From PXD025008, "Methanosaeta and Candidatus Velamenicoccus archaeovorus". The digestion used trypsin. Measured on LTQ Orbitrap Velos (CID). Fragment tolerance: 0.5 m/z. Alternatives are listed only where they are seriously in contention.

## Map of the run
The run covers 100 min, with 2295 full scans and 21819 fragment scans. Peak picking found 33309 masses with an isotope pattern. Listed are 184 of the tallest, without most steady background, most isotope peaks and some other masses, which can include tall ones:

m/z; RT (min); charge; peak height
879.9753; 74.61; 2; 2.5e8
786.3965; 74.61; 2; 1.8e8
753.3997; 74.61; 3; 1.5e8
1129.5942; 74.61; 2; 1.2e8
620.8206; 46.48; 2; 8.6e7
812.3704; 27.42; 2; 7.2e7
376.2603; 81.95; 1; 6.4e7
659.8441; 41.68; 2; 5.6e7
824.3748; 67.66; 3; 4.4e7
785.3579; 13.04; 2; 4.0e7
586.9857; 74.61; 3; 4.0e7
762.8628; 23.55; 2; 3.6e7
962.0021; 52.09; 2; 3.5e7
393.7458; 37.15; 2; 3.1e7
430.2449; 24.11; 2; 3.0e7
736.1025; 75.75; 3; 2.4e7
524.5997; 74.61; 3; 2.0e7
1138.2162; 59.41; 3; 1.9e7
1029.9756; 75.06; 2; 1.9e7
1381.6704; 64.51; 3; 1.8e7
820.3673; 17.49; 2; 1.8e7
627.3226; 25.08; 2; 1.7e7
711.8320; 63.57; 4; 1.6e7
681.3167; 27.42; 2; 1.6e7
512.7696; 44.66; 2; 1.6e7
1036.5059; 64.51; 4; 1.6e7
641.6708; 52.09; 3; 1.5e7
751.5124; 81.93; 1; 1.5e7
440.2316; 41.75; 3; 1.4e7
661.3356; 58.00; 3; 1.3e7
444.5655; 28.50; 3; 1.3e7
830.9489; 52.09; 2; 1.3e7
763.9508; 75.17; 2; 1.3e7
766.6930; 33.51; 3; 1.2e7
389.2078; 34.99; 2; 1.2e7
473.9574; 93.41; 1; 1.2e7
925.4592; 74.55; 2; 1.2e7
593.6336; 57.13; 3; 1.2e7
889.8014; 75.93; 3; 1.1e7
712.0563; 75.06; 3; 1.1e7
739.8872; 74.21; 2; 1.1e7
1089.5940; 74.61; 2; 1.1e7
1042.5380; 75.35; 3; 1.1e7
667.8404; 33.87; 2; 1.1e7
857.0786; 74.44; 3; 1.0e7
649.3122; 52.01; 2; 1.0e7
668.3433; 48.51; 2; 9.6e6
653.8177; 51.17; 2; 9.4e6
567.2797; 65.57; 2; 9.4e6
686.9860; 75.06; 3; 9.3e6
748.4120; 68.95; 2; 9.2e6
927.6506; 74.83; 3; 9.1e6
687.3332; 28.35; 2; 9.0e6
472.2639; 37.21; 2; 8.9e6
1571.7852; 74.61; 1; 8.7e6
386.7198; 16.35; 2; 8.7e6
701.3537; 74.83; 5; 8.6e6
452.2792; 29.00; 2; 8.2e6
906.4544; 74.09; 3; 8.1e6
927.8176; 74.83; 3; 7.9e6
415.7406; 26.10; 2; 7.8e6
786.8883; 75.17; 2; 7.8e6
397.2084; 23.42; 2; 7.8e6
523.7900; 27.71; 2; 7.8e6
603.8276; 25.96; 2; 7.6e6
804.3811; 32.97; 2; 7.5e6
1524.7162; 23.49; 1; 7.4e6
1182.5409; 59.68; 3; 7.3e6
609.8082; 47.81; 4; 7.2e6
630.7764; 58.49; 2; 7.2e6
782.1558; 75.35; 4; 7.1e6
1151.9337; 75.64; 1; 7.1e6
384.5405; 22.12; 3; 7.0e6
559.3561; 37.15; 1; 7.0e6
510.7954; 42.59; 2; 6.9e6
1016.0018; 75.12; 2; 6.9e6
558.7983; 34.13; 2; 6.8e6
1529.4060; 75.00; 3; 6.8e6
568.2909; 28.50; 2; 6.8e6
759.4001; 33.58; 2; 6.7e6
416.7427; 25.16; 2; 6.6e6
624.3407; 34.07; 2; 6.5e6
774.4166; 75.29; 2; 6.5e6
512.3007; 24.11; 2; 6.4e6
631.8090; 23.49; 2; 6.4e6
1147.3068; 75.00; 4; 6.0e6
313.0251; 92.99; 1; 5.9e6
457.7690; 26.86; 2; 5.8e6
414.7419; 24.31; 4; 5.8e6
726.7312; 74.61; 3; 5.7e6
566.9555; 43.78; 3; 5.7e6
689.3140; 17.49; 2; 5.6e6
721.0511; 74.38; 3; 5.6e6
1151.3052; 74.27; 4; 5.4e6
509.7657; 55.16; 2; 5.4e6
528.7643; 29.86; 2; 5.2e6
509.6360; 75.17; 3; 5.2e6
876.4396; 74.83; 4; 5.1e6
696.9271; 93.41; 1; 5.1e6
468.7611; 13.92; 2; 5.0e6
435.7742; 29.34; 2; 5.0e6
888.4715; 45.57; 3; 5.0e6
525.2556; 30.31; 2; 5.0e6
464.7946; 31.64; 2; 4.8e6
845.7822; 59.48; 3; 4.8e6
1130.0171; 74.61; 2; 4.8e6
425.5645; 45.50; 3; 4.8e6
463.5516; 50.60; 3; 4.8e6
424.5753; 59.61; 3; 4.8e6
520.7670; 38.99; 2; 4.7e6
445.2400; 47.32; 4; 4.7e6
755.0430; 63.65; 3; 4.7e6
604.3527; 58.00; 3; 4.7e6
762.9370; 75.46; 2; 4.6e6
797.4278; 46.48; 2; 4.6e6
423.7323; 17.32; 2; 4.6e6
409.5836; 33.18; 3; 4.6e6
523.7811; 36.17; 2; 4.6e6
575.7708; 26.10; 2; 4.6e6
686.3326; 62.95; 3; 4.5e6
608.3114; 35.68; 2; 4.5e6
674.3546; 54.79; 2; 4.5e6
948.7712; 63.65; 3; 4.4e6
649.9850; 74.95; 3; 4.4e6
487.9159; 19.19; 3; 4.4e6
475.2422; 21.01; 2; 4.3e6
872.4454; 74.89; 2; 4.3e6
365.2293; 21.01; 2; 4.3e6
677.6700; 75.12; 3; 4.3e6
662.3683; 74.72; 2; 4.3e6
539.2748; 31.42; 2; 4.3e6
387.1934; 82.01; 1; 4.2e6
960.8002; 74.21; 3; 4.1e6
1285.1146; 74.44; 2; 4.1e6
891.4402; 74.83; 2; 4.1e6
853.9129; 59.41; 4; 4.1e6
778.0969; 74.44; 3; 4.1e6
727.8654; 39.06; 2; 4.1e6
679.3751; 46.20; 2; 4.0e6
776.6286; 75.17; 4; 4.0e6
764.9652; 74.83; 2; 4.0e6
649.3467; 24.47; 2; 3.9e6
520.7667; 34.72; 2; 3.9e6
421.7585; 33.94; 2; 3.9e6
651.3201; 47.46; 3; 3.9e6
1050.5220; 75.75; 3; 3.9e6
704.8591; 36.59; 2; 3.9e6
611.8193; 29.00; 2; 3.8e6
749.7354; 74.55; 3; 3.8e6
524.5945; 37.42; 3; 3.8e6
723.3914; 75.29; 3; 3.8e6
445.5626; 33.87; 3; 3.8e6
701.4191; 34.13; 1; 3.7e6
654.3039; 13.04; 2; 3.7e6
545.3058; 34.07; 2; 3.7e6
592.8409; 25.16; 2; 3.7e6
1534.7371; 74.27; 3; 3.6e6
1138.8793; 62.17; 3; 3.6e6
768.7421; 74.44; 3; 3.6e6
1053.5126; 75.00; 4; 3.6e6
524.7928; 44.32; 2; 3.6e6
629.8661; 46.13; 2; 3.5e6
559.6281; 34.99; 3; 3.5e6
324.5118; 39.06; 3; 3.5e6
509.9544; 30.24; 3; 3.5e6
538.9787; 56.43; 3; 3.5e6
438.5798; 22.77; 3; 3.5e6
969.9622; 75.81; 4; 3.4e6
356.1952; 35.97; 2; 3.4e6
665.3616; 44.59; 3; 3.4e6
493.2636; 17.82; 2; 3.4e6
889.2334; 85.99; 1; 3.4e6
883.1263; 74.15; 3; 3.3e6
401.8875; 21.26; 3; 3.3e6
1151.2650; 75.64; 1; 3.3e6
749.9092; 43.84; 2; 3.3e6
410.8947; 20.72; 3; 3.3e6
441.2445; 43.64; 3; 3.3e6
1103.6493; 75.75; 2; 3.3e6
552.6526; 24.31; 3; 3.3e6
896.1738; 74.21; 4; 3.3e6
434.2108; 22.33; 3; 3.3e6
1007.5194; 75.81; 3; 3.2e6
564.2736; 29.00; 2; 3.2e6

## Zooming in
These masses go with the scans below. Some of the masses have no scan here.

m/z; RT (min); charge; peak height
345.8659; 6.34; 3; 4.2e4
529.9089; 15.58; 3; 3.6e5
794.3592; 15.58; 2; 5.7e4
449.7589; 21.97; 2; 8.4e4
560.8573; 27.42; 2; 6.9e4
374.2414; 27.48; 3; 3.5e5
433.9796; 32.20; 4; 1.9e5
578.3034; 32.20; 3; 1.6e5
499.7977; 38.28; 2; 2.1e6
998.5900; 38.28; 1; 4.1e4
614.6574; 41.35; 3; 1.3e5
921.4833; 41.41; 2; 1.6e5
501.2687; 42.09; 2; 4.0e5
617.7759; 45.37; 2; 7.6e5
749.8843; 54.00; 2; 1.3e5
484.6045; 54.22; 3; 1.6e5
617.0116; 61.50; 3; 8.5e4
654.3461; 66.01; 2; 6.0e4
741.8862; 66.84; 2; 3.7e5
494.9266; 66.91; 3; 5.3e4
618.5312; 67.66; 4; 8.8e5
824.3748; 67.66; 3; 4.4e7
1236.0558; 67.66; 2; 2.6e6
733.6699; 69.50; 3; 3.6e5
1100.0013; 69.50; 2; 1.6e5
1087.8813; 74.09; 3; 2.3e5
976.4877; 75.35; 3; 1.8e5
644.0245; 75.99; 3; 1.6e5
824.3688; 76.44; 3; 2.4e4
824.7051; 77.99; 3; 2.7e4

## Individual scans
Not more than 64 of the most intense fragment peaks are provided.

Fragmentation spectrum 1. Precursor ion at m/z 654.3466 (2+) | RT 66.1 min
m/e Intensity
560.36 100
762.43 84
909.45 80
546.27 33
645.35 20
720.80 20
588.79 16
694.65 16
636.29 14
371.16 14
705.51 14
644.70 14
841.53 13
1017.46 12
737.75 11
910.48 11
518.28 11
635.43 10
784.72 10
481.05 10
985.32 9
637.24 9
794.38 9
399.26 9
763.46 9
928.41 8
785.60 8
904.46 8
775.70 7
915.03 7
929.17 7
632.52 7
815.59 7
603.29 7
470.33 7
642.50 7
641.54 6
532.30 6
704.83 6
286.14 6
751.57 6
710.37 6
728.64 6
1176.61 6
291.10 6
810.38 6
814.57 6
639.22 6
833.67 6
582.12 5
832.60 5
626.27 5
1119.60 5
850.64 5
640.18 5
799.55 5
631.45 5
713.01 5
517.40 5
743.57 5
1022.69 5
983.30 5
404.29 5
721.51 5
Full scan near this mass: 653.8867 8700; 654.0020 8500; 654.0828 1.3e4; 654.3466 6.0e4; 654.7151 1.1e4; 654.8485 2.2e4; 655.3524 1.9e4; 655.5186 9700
Top candidate: MGPIFGGMLLSGK
P(correct): 99%
Fragment matches:
286.14,b3
291.10,y3
371.16,a4
399.26,b4
404.29,y4
517.40,y5
518.28,a5
546.27,b5
560.36,y11^2
588.79,y12^2
603.29,b6
631.45,y6-NH3
645.35,p-H2O^2
705.51,y7
762.43,y8
763.46,y8+i
904.46,b9
909.45,y9
910.48,y9+i
1017.46,b10
1022.69,y10
1119.60,y11
1176.61,y12

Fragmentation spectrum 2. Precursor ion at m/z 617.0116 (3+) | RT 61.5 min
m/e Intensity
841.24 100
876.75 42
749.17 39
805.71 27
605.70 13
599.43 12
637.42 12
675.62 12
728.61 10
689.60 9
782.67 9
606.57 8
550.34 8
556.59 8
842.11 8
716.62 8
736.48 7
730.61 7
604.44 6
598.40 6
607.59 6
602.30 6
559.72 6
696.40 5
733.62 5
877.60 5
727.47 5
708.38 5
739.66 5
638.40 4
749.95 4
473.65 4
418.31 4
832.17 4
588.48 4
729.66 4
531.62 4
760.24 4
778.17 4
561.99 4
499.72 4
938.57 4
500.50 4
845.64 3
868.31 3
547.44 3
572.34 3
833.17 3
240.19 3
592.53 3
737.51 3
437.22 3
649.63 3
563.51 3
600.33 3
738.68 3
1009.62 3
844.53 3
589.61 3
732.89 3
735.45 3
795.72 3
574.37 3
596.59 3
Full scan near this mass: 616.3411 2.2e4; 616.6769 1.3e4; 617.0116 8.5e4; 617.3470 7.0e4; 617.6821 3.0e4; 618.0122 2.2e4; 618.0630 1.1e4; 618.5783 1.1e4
Top candidate: GILSVC(+71.04)KEPLVSIDFR selected as M+2
P(correct): 95%
Fragment matches:
437.22,y3
550.34,y4
556.59,b10^2
605.70,b11^2
637.42,y5
638.40,y5+i
689.60,y11^2
736.48,y6
737.51,y6+i
782.67,y13^2

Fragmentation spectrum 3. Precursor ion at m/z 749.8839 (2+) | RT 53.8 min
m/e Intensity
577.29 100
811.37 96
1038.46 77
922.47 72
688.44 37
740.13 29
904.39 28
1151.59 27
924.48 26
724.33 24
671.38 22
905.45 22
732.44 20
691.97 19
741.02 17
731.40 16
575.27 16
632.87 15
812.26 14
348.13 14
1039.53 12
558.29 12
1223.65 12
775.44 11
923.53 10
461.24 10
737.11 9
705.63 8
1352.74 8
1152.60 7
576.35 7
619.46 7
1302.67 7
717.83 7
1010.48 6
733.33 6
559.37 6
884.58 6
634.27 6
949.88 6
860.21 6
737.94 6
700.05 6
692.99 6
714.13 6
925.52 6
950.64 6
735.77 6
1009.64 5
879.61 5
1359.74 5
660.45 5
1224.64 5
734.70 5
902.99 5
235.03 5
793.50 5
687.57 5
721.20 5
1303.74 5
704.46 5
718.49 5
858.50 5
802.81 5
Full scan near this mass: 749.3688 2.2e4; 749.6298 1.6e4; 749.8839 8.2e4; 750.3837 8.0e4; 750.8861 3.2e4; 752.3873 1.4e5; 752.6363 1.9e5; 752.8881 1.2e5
Top candidate: AYIINISM(+15.99)PGFEK
P(correct): 99%
Fragment matches:
235.03,b2
348.13,b3
461.24,b4
558.29,b5-NH3
575.27,b5
577.29,y5
632.87,y11^2
660.45,a6
671.38,b6-NH3
688.44,b6
724.33,y6
775.44,b7
793.50,y7-H2O
811.37,y7
812.26,y7+i
904.39,b8-H2O
922.47,b8
923.53,b8+i
924.48,y8
925.52,y8+i
1038.46,y9
1039.53,y9+i
1151.59,y10
1152.60,y10+i
1223.65,b11
1224.64,b11+i
1352.74,b12

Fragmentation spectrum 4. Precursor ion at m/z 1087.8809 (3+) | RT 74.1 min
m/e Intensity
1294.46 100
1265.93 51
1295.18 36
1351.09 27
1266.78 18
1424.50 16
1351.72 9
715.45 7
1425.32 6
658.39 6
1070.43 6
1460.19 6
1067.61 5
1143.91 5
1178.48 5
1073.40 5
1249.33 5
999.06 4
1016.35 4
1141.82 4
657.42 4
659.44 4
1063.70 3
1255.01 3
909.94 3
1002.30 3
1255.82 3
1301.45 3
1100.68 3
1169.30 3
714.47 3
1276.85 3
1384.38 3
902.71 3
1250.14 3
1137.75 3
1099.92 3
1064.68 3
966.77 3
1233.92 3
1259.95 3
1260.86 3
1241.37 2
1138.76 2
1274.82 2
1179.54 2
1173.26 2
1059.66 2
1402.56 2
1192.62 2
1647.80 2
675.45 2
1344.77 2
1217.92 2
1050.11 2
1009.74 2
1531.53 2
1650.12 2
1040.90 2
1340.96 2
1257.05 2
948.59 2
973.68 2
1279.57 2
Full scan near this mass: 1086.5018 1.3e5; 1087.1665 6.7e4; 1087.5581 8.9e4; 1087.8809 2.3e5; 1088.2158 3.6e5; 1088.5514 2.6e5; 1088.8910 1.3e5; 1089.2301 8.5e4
Top candidate: NTGAAFLGPFSPVALGDYYAGPSHVLPTAGSAR
P(correct): 90%
Fragment matches:
657.42,b7-H2O
658.39,b7-NH3
675.45,b7
714.47,b8-H2O
715.45,b8-NH3
966.77,y19^2
1002.30,y20^2
1063.70,b11
1064.68,b11+i
1192.62,y12
1265.93,y25^2
1294.46,y26^2
1351.09,y27^2 or b27^2
1424.50,y28^2

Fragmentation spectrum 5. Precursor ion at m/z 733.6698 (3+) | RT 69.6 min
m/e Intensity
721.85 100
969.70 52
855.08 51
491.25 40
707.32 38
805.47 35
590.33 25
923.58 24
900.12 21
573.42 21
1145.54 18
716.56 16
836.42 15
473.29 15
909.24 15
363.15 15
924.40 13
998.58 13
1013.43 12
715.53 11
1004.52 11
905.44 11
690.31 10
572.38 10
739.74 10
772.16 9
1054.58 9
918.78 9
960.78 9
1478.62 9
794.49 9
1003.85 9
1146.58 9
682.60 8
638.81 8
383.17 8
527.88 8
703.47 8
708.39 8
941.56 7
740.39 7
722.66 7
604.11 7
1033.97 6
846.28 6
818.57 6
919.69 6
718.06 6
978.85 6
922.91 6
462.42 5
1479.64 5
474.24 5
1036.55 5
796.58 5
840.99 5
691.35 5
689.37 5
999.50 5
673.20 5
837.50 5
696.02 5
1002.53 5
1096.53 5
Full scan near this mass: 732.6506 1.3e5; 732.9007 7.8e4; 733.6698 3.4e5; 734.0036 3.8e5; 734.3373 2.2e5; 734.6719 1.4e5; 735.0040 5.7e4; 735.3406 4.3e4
Top candidate: GPNNPGGISFGFMSDMVQTSR
P(correct): 99%
Fragment matches:
363.15,y3
383.17,b4
473.29,y4-H2O
491.25,y4
527.88,y9^2
572.38,y5-H2O
573.42,b12^2
590.33,y5
638.81,b13^2
682.60,b14^2
689.37,b8-H2O
690.31,b8-NH3
691.35,b8-NH3+i
707.32,b8
708.39,b8+i
739.74,b15^2
794.49,b9 or y14-H2O^2
796.58,b16-H2O^2
805.47,b16^2
836.42,y7
837.50,y7+i
855.08,b17^2
900.12,y17-H2O^2
905.44,y8-H2O
909.24,y17^2
918.78,b18^2
923.58,y8
924.40,y8+i
941.56,b10
969.70,b19^2
998.58,b11
999.50,b11+i
1003.85,b20-H2O^2
1013.43,b20^2
1036.55,y9-H2O
1054.58,y9
1145.54,b12
1146.58,b12+i
1478.62,b15
1479.64,b15+i

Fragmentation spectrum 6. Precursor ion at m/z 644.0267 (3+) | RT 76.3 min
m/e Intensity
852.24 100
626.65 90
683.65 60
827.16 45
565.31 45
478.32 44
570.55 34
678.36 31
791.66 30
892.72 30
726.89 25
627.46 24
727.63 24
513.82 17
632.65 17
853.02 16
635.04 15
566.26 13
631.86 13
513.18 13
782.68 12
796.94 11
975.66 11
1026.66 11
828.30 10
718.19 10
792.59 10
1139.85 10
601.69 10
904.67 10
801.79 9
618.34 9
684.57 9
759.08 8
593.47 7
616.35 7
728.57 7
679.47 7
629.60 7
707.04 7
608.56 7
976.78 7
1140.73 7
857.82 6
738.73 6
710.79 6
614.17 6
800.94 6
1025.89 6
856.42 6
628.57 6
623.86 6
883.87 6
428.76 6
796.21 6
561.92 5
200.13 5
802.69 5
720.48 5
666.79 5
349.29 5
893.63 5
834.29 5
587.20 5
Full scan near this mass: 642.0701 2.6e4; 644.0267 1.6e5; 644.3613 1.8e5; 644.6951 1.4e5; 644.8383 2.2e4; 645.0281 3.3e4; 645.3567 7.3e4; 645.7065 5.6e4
Top candidate: NITSAQQLVALILSEAMK
P(correct): 99%
Fragment matches:
200.13,a2
349.29,y3
478.32,y4
513.82,b10^2
565.31,y5
566.26,y5+i
570.55,b11^2
626.65,b12^2
678.36,y6
679.47,y6+i
683.65,b13^2
718.19,b14-H2O^2
726.89,b14^2
782.68,b15-H2O^2
791.66,b15^2
801.79,y15^2
827.16,b16^2
852.24,y16^2
856.42,b8
892.72,b17^2
904.67,y8
975.66,y9
976.78,y9+i
1026.66,b10
1139.85,b11
1140.73,b11+i

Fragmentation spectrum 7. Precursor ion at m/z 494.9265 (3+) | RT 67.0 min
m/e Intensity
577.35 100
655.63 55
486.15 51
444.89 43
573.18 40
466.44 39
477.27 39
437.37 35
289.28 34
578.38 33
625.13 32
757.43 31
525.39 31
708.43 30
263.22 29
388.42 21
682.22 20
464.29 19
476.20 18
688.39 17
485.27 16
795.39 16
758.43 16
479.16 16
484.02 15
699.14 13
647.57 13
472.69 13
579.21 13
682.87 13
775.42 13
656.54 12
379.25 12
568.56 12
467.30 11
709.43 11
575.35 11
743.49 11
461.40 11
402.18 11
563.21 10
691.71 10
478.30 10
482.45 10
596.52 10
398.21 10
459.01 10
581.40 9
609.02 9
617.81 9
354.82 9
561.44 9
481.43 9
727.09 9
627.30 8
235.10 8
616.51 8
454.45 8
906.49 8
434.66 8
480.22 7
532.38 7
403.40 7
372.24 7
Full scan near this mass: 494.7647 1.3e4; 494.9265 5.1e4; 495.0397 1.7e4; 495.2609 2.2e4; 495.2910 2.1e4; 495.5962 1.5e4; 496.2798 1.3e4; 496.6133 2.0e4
Against scan 3, this peptide measures about 16.00 Da lighter. Recurring here: scan 3's b2, b4, b5, b6, b7 and y5. Shifted by that mass, divided by the ion's charge: that scan's b8 to 906.49, y6 to 708.43, y7 to 795.39, y11^2 to 625.13.
Top candidate: AYIINISMPGFEK
P(correct): 99%
Fragment matches:
235.10,b2
289.28,y5^2
354.82,y6^2
388.42,b7^2
398.21,y7^2
444.89,b8-H2O^2
461.40,b4
568.56,y10^2
575.35,b5
577.35,y5
578.38,y5+i
625.13,y11^2
688.39,b6
708.43,y6
709.43,y6+i
775.42,b7
795.39,y7
906.49,b8

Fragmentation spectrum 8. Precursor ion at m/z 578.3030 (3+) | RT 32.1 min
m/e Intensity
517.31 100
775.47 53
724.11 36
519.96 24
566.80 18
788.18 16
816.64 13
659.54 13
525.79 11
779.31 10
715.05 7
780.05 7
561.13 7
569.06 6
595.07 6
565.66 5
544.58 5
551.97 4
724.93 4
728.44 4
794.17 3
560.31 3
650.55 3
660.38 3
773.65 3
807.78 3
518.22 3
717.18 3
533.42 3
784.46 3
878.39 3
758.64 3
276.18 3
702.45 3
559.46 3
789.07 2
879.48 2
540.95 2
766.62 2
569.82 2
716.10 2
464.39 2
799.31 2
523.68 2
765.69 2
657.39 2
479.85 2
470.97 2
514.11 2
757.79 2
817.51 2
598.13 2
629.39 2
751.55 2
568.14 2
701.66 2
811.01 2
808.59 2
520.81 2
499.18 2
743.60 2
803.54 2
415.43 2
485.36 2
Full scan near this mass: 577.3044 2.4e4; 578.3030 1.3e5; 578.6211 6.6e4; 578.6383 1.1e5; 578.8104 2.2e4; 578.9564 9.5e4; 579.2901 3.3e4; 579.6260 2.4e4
Top candidate: TGQEETEELKKELAK
P(correct): 99%
Fragment matches:
479.85,y8^2
517.31,a5
519.96,y13-H2O^3 or y13-NH3^3
525.79,y13^3
659.54,y11^2
724.11,y12^2
775.47,b7
779.31,y13-H2O^2 or y13-NH3^2
788.18,y13^2
816.64,y14^2

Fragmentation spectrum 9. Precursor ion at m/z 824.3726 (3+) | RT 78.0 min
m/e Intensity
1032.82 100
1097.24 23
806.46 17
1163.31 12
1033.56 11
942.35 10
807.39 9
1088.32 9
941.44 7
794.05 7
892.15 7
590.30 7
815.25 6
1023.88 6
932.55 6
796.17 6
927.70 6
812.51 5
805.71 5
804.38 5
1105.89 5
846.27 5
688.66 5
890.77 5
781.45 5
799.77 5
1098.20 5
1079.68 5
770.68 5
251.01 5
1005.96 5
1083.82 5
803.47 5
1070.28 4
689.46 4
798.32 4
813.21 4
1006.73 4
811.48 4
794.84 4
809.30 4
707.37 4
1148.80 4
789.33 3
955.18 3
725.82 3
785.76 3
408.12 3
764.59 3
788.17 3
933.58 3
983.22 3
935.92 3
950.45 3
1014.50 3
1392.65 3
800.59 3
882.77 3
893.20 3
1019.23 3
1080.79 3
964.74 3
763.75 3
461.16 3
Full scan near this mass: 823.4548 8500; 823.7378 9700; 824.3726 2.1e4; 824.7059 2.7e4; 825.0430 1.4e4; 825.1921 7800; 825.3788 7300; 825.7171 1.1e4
Top candidate: DYEPLYHPDYVFDQVEQADK
P(correct): 99%
Fragment matches:
408.12,b3
770.68,b12^2
781.45,b6
846.27,y14^2
892.15,b14^2
927.70,y15^2
932.55,y8
933.58,y8+i
1032.82,y17^2
1070.28,b17^2
1079.68,y9
1080.79,y9+i
1088.32,y18-H2O^2
1097.24,y18^2
1163.31,b19^2
1392.65,b11

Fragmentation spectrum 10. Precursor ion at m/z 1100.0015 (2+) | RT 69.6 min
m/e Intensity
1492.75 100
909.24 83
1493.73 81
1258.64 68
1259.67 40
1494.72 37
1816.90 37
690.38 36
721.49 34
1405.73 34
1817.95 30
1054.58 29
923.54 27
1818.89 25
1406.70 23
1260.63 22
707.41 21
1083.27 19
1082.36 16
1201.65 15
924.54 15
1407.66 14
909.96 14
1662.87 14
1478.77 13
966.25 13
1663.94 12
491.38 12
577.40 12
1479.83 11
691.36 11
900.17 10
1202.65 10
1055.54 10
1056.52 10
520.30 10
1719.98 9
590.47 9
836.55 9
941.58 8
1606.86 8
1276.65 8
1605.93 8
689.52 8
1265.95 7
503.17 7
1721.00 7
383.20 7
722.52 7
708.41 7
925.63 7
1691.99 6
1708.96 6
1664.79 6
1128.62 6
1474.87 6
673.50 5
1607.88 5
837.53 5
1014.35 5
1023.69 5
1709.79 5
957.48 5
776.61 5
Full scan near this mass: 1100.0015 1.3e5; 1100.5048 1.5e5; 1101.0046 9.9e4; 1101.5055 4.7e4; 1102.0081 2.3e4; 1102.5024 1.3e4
Same neutral mass as scan 5, at another charge and at about the same time. Shared peaks include scan 5's b10, b15, y4, y5, y7, y8, y9 and y17^2.
Top candidate: GPNNPGGISFGFMSDMVQTSR
P(correct): 98%
Fragment matches:
383.20,b4
491.38,y4
520.30,b6-NH3
577.40,b7-NH3
590.47,y5
689.52,b8-H2O
690.38,b8-NH3
691.36,b8-NH3+i
707.41,b8
708.41,b8+i
721.49,y6
722.52,y6+i
776.61,b9-H2O
836.55,y7
837.53,y7+i
900.17,y17-H2O^2
909.24,y17^2
923.54,y8
941.58,b10
966.25,y18^2
1054.58,y9
1055.54,y9+i
1128.62,b12-NH3
1201.65,y10
1202.65,y10+i
1258.64,y11
1259.67,y11+i
1276.65,b13
1405.73,y12
1406.70,y12+i
1474.87,y13-H2O
1478.77,b15
1479.83,b15+i
1492.75,y13
1493.73,y13+i
1605.93,y14
1606.86,y14+i
1662.87,y15
1663.94,y15+i
1708.96,b17
1709.79,b17+i
1719.98,y16
1721.00,y16+i
1816.90,y17
1817.95,y17+i

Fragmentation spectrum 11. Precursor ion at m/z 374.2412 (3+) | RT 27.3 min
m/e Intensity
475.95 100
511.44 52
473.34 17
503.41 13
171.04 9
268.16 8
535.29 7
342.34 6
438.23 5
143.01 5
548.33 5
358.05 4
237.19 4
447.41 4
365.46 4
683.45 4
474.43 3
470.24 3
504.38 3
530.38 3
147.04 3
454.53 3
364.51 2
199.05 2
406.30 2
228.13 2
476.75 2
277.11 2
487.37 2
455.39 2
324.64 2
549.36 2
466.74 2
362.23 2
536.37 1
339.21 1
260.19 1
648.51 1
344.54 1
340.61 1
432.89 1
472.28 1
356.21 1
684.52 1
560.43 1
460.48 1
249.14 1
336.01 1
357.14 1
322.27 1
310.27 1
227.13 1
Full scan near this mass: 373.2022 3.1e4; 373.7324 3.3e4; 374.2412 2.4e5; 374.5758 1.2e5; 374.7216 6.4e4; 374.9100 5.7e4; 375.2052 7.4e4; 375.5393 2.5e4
Top candidate: VAGPIPLPTKK
P(correct): 99%
Fragment matches:
143.01,a2
147.04,y1
171.04,b2
228.13,b3
237.19,y4^2
268.16,b6^2
342.34,y6^2
438.23,b5
447.41,y8^2
473.34,y4
474.43,y4+i
475.95,y9^2
511.44,y10^2
535.29,b6
536.37,b6+i
683.45,y6
684.52,y6+i

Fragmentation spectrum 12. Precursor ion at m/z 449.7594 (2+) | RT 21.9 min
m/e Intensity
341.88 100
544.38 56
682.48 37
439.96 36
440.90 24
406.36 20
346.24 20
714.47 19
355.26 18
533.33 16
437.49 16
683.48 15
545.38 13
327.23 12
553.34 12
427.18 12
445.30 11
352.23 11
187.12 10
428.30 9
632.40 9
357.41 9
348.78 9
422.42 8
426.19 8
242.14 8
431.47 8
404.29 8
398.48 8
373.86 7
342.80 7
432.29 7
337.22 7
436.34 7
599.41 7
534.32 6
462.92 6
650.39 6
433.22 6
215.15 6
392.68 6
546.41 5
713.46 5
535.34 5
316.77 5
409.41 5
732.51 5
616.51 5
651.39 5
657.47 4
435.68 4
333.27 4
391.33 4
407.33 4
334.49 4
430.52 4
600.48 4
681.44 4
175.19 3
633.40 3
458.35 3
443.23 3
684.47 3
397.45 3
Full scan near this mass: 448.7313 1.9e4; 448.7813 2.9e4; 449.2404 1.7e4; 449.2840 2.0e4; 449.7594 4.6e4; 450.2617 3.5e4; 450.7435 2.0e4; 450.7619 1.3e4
Top candidate: SPGLVVGNR
P(correct): 99%
Fragment matches:
175.19,y1
242.14,b3
327.23,a4
337.22,b4-H2O
346.24,y3
355.26,b4
406.36,y8^2
436.34,b5-H2O
445.30,y4
544.38,y5
545.38,y5+i
553.34,b6
657.47,y6
714.47,y7

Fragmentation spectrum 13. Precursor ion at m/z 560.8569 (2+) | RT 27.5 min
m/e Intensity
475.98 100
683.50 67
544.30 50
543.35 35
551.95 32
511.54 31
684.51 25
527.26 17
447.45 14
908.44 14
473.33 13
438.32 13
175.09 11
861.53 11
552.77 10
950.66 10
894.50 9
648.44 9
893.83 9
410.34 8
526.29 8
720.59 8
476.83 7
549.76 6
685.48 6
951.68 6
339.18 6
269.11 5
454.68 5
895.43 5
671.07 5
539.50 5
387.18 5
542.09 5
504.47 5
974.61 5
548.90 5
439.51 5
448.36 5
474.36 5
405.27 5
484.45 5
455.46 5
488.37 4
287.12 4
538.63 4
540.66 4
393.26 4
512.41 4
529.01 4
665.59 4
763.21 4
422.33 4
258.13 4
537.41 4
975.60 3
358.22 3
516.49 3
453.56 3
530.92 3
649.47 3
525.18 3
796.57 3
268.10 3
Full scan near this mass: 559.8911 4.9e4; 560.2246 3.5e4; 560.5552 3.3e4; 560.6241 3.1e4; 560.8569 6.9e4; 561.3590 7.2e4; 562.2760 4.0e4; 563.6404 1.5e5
The same neutral mass as scan 11, at another charge and at about the same time. Recurring here: that scan's b5, y4, y6, y8^2, y9^2 and y10^2.
Top candidate: VAGPIPLPTKK
P(correct): 99%
Fragment matches:
358.22,y3-H2O
410.34,a5
438.32,b5
439.51,b5+i
447.45,y8^2
473.33,y4
474.36,y4+i
475.98,y9^2
511.54,y10^2
551.95,p-H2O^2
648.44,b7
649.47,b7+i
683.50,y6
684.51,y6+i
796.57,y7
950.66,y9
951.68,y9+i
974.61,b10
975.60,b10+i

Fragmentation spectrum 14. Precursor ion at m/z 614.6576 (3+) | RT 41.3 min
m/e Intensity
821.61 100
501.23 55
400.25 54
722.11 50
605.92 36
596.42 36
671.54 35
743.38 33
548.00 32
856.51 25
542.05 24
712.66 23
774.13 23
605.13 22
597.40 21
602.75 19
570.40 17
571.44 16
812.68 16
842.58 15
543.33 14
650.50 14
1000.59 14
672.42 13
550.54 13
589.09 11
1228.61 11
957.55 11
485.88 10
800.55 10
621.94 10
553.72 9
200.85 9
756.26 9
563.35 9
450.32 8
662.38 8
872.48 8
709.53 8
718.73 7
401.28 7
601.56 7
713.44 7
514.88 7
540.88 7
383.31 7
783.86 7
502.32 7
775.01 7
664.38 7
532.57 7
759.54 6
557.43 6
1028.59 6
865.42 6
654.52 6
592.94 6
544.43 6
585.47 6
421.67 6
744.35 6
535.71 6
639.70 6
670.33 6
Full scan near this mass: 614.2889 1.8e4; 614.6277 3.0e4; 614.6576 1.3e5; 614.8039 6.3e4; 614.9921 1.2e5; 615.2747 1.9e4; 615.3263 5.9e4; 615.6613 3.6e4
Top candidate: VTPSGTESIQVEITPQR
P(correct): 99%
Fragment matches:
200.85,y3^2
383.31,y3-NH3
400.25,y3
401.28,y3+i
485.88,y8^2
501.23,y4
502.32,y4+i
543.33,b6
544.43,b6+i
550.54,b11^2
596.42,y5-H2O
605.92,b12-H2O^2
650.50,y11^2
662.38,b13-H2O^2
671.54,b13^2
722.11,b14^2
743.38,y6
744.35,y6+i
759.54,b8
812.68,y15-H2O^2
821.61,y15^2
842.58,y7
872.48,b9
1000.59,b10
1228.61,b12

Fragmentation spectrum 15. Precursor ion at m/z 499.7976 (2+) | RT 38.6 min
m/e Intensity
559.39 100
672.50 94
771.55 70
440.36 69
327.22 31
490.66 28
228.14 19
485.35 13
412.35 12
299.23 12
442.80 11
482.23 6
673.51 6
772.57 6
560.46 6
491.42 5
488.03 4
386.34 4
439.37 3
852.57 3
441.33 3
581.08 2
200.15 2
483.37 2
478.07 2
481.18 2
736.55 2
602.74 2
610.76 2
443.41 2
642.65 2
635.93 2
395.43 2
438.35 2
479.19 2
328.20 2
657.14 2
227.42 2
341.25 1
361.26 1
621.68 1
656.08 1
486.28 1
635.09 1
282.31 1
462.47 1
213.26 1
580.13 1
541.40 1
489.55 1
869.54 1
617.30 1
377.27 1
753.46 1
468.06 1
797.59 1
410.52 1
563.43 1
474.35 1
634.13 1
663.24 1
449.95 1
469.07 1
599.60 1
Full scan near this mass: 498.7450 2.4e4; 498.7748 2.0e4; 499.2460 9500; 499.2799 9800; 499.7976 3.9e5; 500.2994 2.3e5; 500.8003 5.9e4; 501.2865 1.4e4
Top candidate: GGIVLPDTVK
P(correct): 99%
Fragment matches:
200.15,a3
228.14,b3
299.23,a4
327.22,b4
386.34,y7^2
412.35,a5
440.36,b5
441.33,b5+i
442.80,y8^2
490.66,p-H2O^2
559.39,y5
560.46,y5+i
672.50,y6
673.51,y6+i
771.55,y7
772.57,y7+i
852.57,b9

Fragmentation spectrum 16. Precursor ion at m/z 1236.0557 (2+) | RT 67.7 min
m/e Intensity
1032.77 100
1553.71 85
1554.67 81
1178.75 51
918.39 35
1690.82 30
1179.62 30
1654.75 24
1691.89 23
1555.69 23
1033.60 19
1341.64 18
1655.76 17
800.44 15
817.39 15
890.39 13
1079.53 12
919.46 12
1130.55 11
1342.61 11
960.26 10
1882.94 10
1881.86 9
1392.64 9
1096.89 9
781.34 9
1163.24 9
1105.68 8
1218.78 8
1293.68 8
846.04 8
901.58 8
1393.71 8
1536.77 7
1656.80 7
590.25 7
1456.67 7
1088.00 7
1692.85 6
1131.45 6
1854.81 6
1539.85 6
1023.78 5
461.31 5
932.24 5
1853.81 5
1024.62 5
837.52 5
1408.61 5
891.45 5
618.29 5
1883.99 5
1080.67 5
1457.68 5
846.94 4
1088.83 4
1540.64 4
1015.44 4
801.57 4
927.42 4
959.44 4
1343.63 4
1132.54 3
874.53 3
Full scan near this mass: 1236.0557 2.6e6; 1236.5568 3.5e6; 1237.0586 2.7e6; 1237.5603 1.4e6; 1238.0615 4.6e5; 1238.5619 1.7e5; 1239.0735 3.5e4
The same neutral mass as scan 9, at another charge, but 10 min earlier. The peaks in common include scan 9's b6, b11, b19^2, y9, y14^2, y15^2 and y17^2.
Top candidate: DYEPLYHPDYVFDQVEQADK
P(correct): 99%
Fragment matches:
461.31,y4
618.29,b5
781.34,b6
800.44,y7-NH3
801.57,y7-NH3+i
817.39,y7
846.04,y14^2
890.39,a7
918.39,b7
919.46,b7+i
927.42,y15^2
1015.44,b8
1032.77,y17^2
1079.53,y9
1080.67,y9+i
1088.00,y18-H2O^2
1105.68,b18^2
1130.55,b9
1131.45,b9+i
1163.24,b19^2
1178.75,y19^2 or y10
1293.68,b10
1341.64,y11
1342.61,y11+i
1392.64,b11
1393.71,b11+i
1456.67,y12
1457.68,y12+i
1536.77,y13-NH3
1539.85,b12
1553.71,y13
1554.67,y13+i
1654.75,b13
1655.76,b13+i
1690.82,y14
1691.89,y14+i
1881.86,b15
1882.94,b15+i

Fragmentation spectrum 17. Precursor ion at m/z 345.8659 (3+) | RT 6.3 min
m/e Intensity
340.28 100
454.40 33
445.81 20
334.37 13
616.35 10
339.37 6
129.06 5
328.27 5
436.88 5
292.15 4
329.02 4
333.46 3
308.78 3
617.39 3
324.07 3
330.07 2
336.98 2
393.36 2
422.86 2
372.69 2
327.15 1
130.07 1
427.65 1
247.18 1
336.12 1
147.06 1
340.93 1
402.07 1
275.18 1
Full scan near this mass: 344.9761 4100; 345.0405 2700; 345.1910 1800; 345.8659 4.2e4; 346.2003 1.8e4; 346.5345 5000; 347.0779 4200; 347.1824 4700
Top candidate: KYKPGEVSK
P(correct): 99%
Fragment matches:
129.06,y1-H2O
292.15,b2
308.78,y6^2
340.28,p-H2O^3
454.40,y8^2
616.35,y6
617.39,y6+i

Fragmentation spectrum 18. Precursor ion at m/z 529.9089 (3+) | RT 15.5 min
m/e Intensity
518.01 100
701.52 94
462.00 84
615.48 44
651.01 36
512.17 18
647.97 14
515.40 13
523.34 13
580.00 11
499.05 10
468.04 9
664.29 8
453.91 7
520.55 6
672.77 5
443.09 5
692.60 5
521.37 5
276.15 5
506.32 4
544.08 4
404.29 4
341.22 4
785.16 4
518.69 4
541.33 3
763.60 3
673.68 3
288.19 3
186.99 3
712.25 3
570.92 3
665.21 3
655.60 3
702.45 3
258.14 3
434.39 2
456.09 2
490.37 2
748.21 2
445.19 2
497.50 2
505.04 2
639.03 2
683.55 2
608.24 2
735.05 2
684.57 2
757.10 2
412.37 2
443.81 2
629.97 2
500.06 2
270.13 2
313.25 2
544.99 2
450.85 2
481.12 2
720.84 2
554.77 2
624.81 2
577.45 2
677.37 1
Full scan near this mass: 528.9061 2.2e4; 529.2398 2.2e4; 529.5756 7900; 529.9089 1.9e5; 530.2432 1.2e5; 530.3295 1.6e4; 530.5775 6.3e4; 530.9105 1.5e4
Top candidate: GETAAEEHVSTAEEK
P(correct): 99%
Fragment matches:
186.99,b2
258.14,y2-H2O
276.15,y2
288.19,b3
468.04,y13^3
515.40,y9^2
580.00,y10^2
615.48,y11^2
647.97,b13-H2O^2
651.01,y12^2
664.29,y6
665.21,y6+i
701.52,y13^2

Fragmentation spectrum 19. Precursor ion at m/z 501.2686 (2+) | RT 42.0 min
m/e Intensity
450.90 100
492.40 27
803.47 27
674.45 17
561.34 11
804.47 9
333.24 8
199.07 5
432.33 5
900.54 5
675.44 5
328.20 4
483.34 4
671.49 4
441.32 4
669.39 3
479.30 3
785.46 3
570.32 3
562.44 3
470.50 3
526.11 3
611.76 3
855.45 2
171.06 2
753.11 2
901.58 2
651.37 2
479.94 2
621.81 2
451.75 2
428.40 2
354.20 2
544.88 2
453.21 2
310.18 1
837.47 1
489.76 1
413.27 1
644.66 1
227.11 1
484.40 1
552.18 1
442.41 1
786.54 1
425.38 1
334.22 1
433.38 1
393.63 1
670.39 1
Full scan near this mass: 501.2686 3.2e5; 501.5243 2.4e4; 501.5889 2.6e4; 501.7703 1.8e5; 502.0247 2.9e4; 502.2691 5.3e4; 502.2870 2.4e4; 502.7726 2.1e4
Top candidate: TPEIEVWK
P(correct): 99%
Fragment matches:
171.06,a2
199.07,b2
328.20,b3
333.24,y2
432.33,y3
433.38,y3+i
441.32,b4
442.41,b4+i
450.90,y7^2
492.40,p-H2O^2
561.34,y4
562.44,y4+i
570.32,b5
651.37,b6-H2O
669.39,b6
670.39,b6+i
674.45,y5
675.44,y5+i
785.46,y6-H2O
803.47,y6
804.47,y6+i
855.45,b7
900.54,y7
901.58,y7+i

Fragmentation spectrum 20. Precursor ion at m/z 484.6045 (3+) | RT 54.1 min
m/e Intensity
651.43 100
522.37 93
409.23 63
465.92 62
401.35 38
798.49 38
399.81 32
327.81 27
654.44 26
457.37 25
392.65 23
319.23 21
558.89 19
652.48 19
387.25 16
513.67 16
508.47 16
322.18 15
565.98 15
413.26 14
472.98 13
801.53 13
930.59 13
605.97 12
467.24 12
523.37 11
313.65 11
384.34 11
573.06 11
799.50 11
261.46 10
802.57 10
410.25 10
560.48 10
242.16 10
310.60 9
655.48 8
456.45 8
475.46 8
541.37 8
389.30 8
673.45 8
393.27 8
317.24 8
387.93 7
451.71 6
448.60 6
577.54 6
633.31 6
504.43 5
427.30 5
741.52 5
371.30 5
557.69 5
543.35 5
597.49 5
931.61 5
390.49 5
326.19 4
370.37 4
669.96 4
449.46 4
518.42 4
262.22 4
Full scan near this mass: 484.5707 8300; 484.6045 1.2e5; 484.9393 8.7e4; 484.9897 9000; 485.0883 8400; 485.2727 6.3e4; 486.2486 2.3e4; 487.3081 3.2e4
Top candidate: LKGQNLFEISFR
P(correct): 99%
Fragment matches:
242.16,b2
322.18,y2
326.19,y5^2
327.81,b6^2
399.81,y6^2
401.35,b7^2
409.23,y3
410.25,y3+i
427.30,b4
456.45,y7^2
465.92,b8^2
522.37,y4
541.37,b5
565.98,b10^2
577.54,y9^2
605.97,y10^2
633.31,y5-H2O
651.43,y5
652.48,y5+i
654.44,b6
655.48,b6+i
669.96,y11^2
798.49,y6
799.50,y6+i
801.53,b7
930.59,b8
931.61,b8+i

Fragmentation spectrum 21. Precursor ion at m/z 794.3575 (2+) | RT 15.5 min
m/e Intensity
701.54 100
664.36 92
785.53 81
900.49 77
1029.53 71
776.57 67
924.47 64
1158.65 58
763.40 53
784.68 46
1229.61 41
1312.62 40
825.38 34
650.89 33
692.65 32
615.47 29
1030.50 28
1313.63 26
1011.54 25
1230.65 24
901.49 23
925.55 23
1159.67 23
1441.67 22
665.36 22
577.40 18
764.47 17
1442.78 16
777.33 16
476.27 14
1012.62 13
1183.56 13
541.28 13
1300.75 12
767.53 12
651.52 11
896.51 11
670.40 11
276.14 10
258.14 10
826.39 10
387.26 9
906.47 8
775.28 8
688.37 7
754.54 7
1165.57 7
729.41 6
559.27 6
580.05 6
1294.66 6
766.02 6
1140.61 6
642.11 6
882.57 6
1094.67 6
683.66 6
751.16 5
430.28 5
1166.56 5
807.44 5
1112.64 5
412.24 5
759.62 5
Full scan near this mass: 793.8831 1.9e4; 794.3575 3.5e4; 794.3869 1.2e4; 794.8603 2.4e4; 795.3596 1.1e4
Same neutral mass as scan 18, in a different charge state and at about the same time. Recurring here: that scan's y2, y6, y10^2, y11^2, y12^2 and y13^2.
Top candidate: GETAAEEHVSTAEEK
P(correct): 99%
Fragment matches:
258.14,y2-H2O
276.14,y2
387.26,y3-H2O
412.24,b5-H2O
430.28,b5
476.27,y4
541.28,b6-H2O
577.40,y5
580.05,y10^2
615.47,y11^2
650.89,y12^2
664.36,y6
665.36,y6+i
670.40,b7-H2O
688.37,b7
701.54,y13^2
763.40,y7
764.47,y7+i
766.02,y14^2
785.53,p-H2O^2
807.44,b8-H2O
825.38,b8
826.39,b8+i
882.57,y8-H2O
900.49,y8
901.49,y8+i
906.47,b9-H2O
924.47,b9
925.55,b9+i
1011.54,b10 or y9-H2O
1029.53,y9
1030.50,y9+i
1112.64,b11
1140.61,y10-H2O
1158.65,y10
1159.67,y10+i
1165.57,b12-H2O
1183.56,b12
1229.61,y11
1230.65,y11+i
1294.66,b13-H2O
1300.75,y12
1312.62,b13
1313.63,b13+i
1441.67,b14
1442.78,b14+i

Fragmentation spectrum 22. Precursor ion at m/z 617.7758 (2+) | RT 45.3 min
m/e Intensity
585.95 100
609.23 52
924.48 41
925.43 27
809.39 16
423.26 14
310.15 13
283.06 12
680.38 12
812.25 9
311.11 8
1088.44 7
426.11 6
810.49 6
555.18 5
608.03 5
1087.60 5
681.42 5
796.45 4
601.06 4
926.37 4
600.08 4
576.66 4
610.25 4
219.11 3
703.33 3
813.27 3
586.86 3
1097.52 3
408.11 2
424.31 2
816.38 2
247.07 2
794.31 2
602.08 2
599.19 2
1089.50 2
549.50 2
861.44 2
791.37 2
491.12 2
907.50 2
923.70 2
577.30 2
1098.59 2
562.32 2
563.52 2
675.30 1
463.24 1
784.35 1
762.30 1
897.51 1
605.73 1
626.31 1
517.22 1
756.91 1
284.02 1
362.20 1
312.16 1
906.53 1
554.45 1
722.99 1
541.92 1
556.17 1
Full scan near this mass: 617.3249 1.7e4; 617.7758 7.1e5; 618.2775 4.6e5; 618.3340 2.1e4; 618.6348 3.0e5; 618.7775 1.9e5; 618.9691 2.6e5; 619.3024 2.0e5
Top candidate: M(+15.99)YDEAWIYK
P(correct): 99%
Fragment matches:
283.06,a2
310.15,y2
311.11,b2
408.11,b3-H2O
423.26,y3
424.31,y3+i
426.11,b3
555.18,b4
556.17,b4+i
680.38,y5
681.42,y5+i
794.31,b6-H2O
809.39,y6
810.49,y6+i
812.25,b6
813.27,b6+i
924.48,y7
1087.60,y8
1088.44,b8
1089.50,b8+i

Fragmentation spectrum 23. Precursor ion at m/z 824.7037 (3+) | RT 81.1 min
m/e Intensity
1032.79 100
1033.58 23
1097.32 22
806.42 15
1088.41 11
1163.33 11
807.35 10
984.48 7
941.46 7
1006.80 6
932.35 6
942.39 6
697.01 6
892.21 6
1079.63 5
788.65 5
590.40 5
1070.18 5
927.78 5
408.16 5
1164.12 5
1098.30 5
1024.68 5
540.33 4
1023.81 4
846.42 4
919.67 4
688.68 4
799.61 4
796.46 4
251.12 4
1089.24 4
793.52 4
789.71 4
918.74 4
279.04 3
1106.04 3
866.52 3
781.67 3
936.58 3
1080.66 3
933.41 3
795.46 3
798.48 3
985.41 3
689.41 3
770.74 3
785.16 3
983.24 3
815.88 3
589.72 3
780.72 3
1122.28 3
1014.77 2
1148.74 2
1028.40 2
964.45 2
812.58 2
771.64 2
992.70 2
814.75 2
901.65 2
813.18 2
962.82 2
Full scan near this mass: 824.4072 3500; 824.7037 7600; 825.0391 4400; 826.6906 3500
Top candidate: none found

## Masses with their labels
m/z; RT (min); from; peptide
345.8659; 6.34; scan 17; KYKPGEVSK
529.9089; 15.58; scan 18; GETAAEEHVSTAEEK
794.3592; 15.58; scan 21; GETAAEEHVSTAEEK
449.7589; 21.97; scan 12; SPGLVVGNR
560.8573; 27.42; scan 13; VAGPIPLPTKK
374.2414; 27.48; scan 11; VAGPIPLPTKK
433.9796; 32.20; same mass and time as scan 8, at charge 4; TGQEETEELKKELAK
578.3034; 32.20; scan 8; TGQEETEELKKELAK
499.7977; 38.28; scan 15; GGIVLPDTVK
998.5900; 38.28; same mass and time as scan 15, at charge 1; GGIVLPDTVK
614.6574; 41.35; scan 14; VTPSGTESIQVEITPQR
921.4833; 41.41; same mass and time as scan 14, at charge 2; VTPSGTESIQVEITPQR
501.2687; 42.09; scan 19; TPEIEVWK
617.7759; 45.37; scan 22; M(+15.99)YDEAWIYK
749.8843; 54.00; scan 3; AYIINISM(+15.99)PGFEK
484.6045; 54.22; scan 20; LKGQNLFEISFR
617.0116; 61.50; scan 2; GILSVC(+71.04)KEPLVSIDFR selected as M+2
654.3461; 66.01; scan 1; MGPIFGGMLLSGK
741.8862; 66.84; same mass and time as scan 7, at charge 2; AYIINISMPGFEK
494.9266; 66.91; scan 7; AYIINISMPGFEK
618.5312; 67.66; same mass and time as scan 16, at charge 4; DYEPLYHPDYVFDQVEQADK
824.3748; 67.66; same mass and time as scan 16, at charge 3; DYEPLYHPDYVFDQVEQADK
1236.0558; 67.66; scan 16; DYEPLYHPDYVFDQVEQADK
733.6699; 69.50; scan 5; GPNNPGGISFGFMSDMVQTSR
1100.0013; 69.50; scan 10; GPNNPGGISFGFMSDMVQTSR
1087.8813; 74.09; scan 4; NTGAAFLGPFSPVALGDYYAGPSHVLPTAGSAR
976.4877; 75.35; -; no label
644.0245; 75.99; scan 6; NITSAQQLVALILSEAMK
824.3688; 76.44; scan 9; DYEPLYHPDYVFDQVEQADK
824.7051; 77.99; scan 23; no label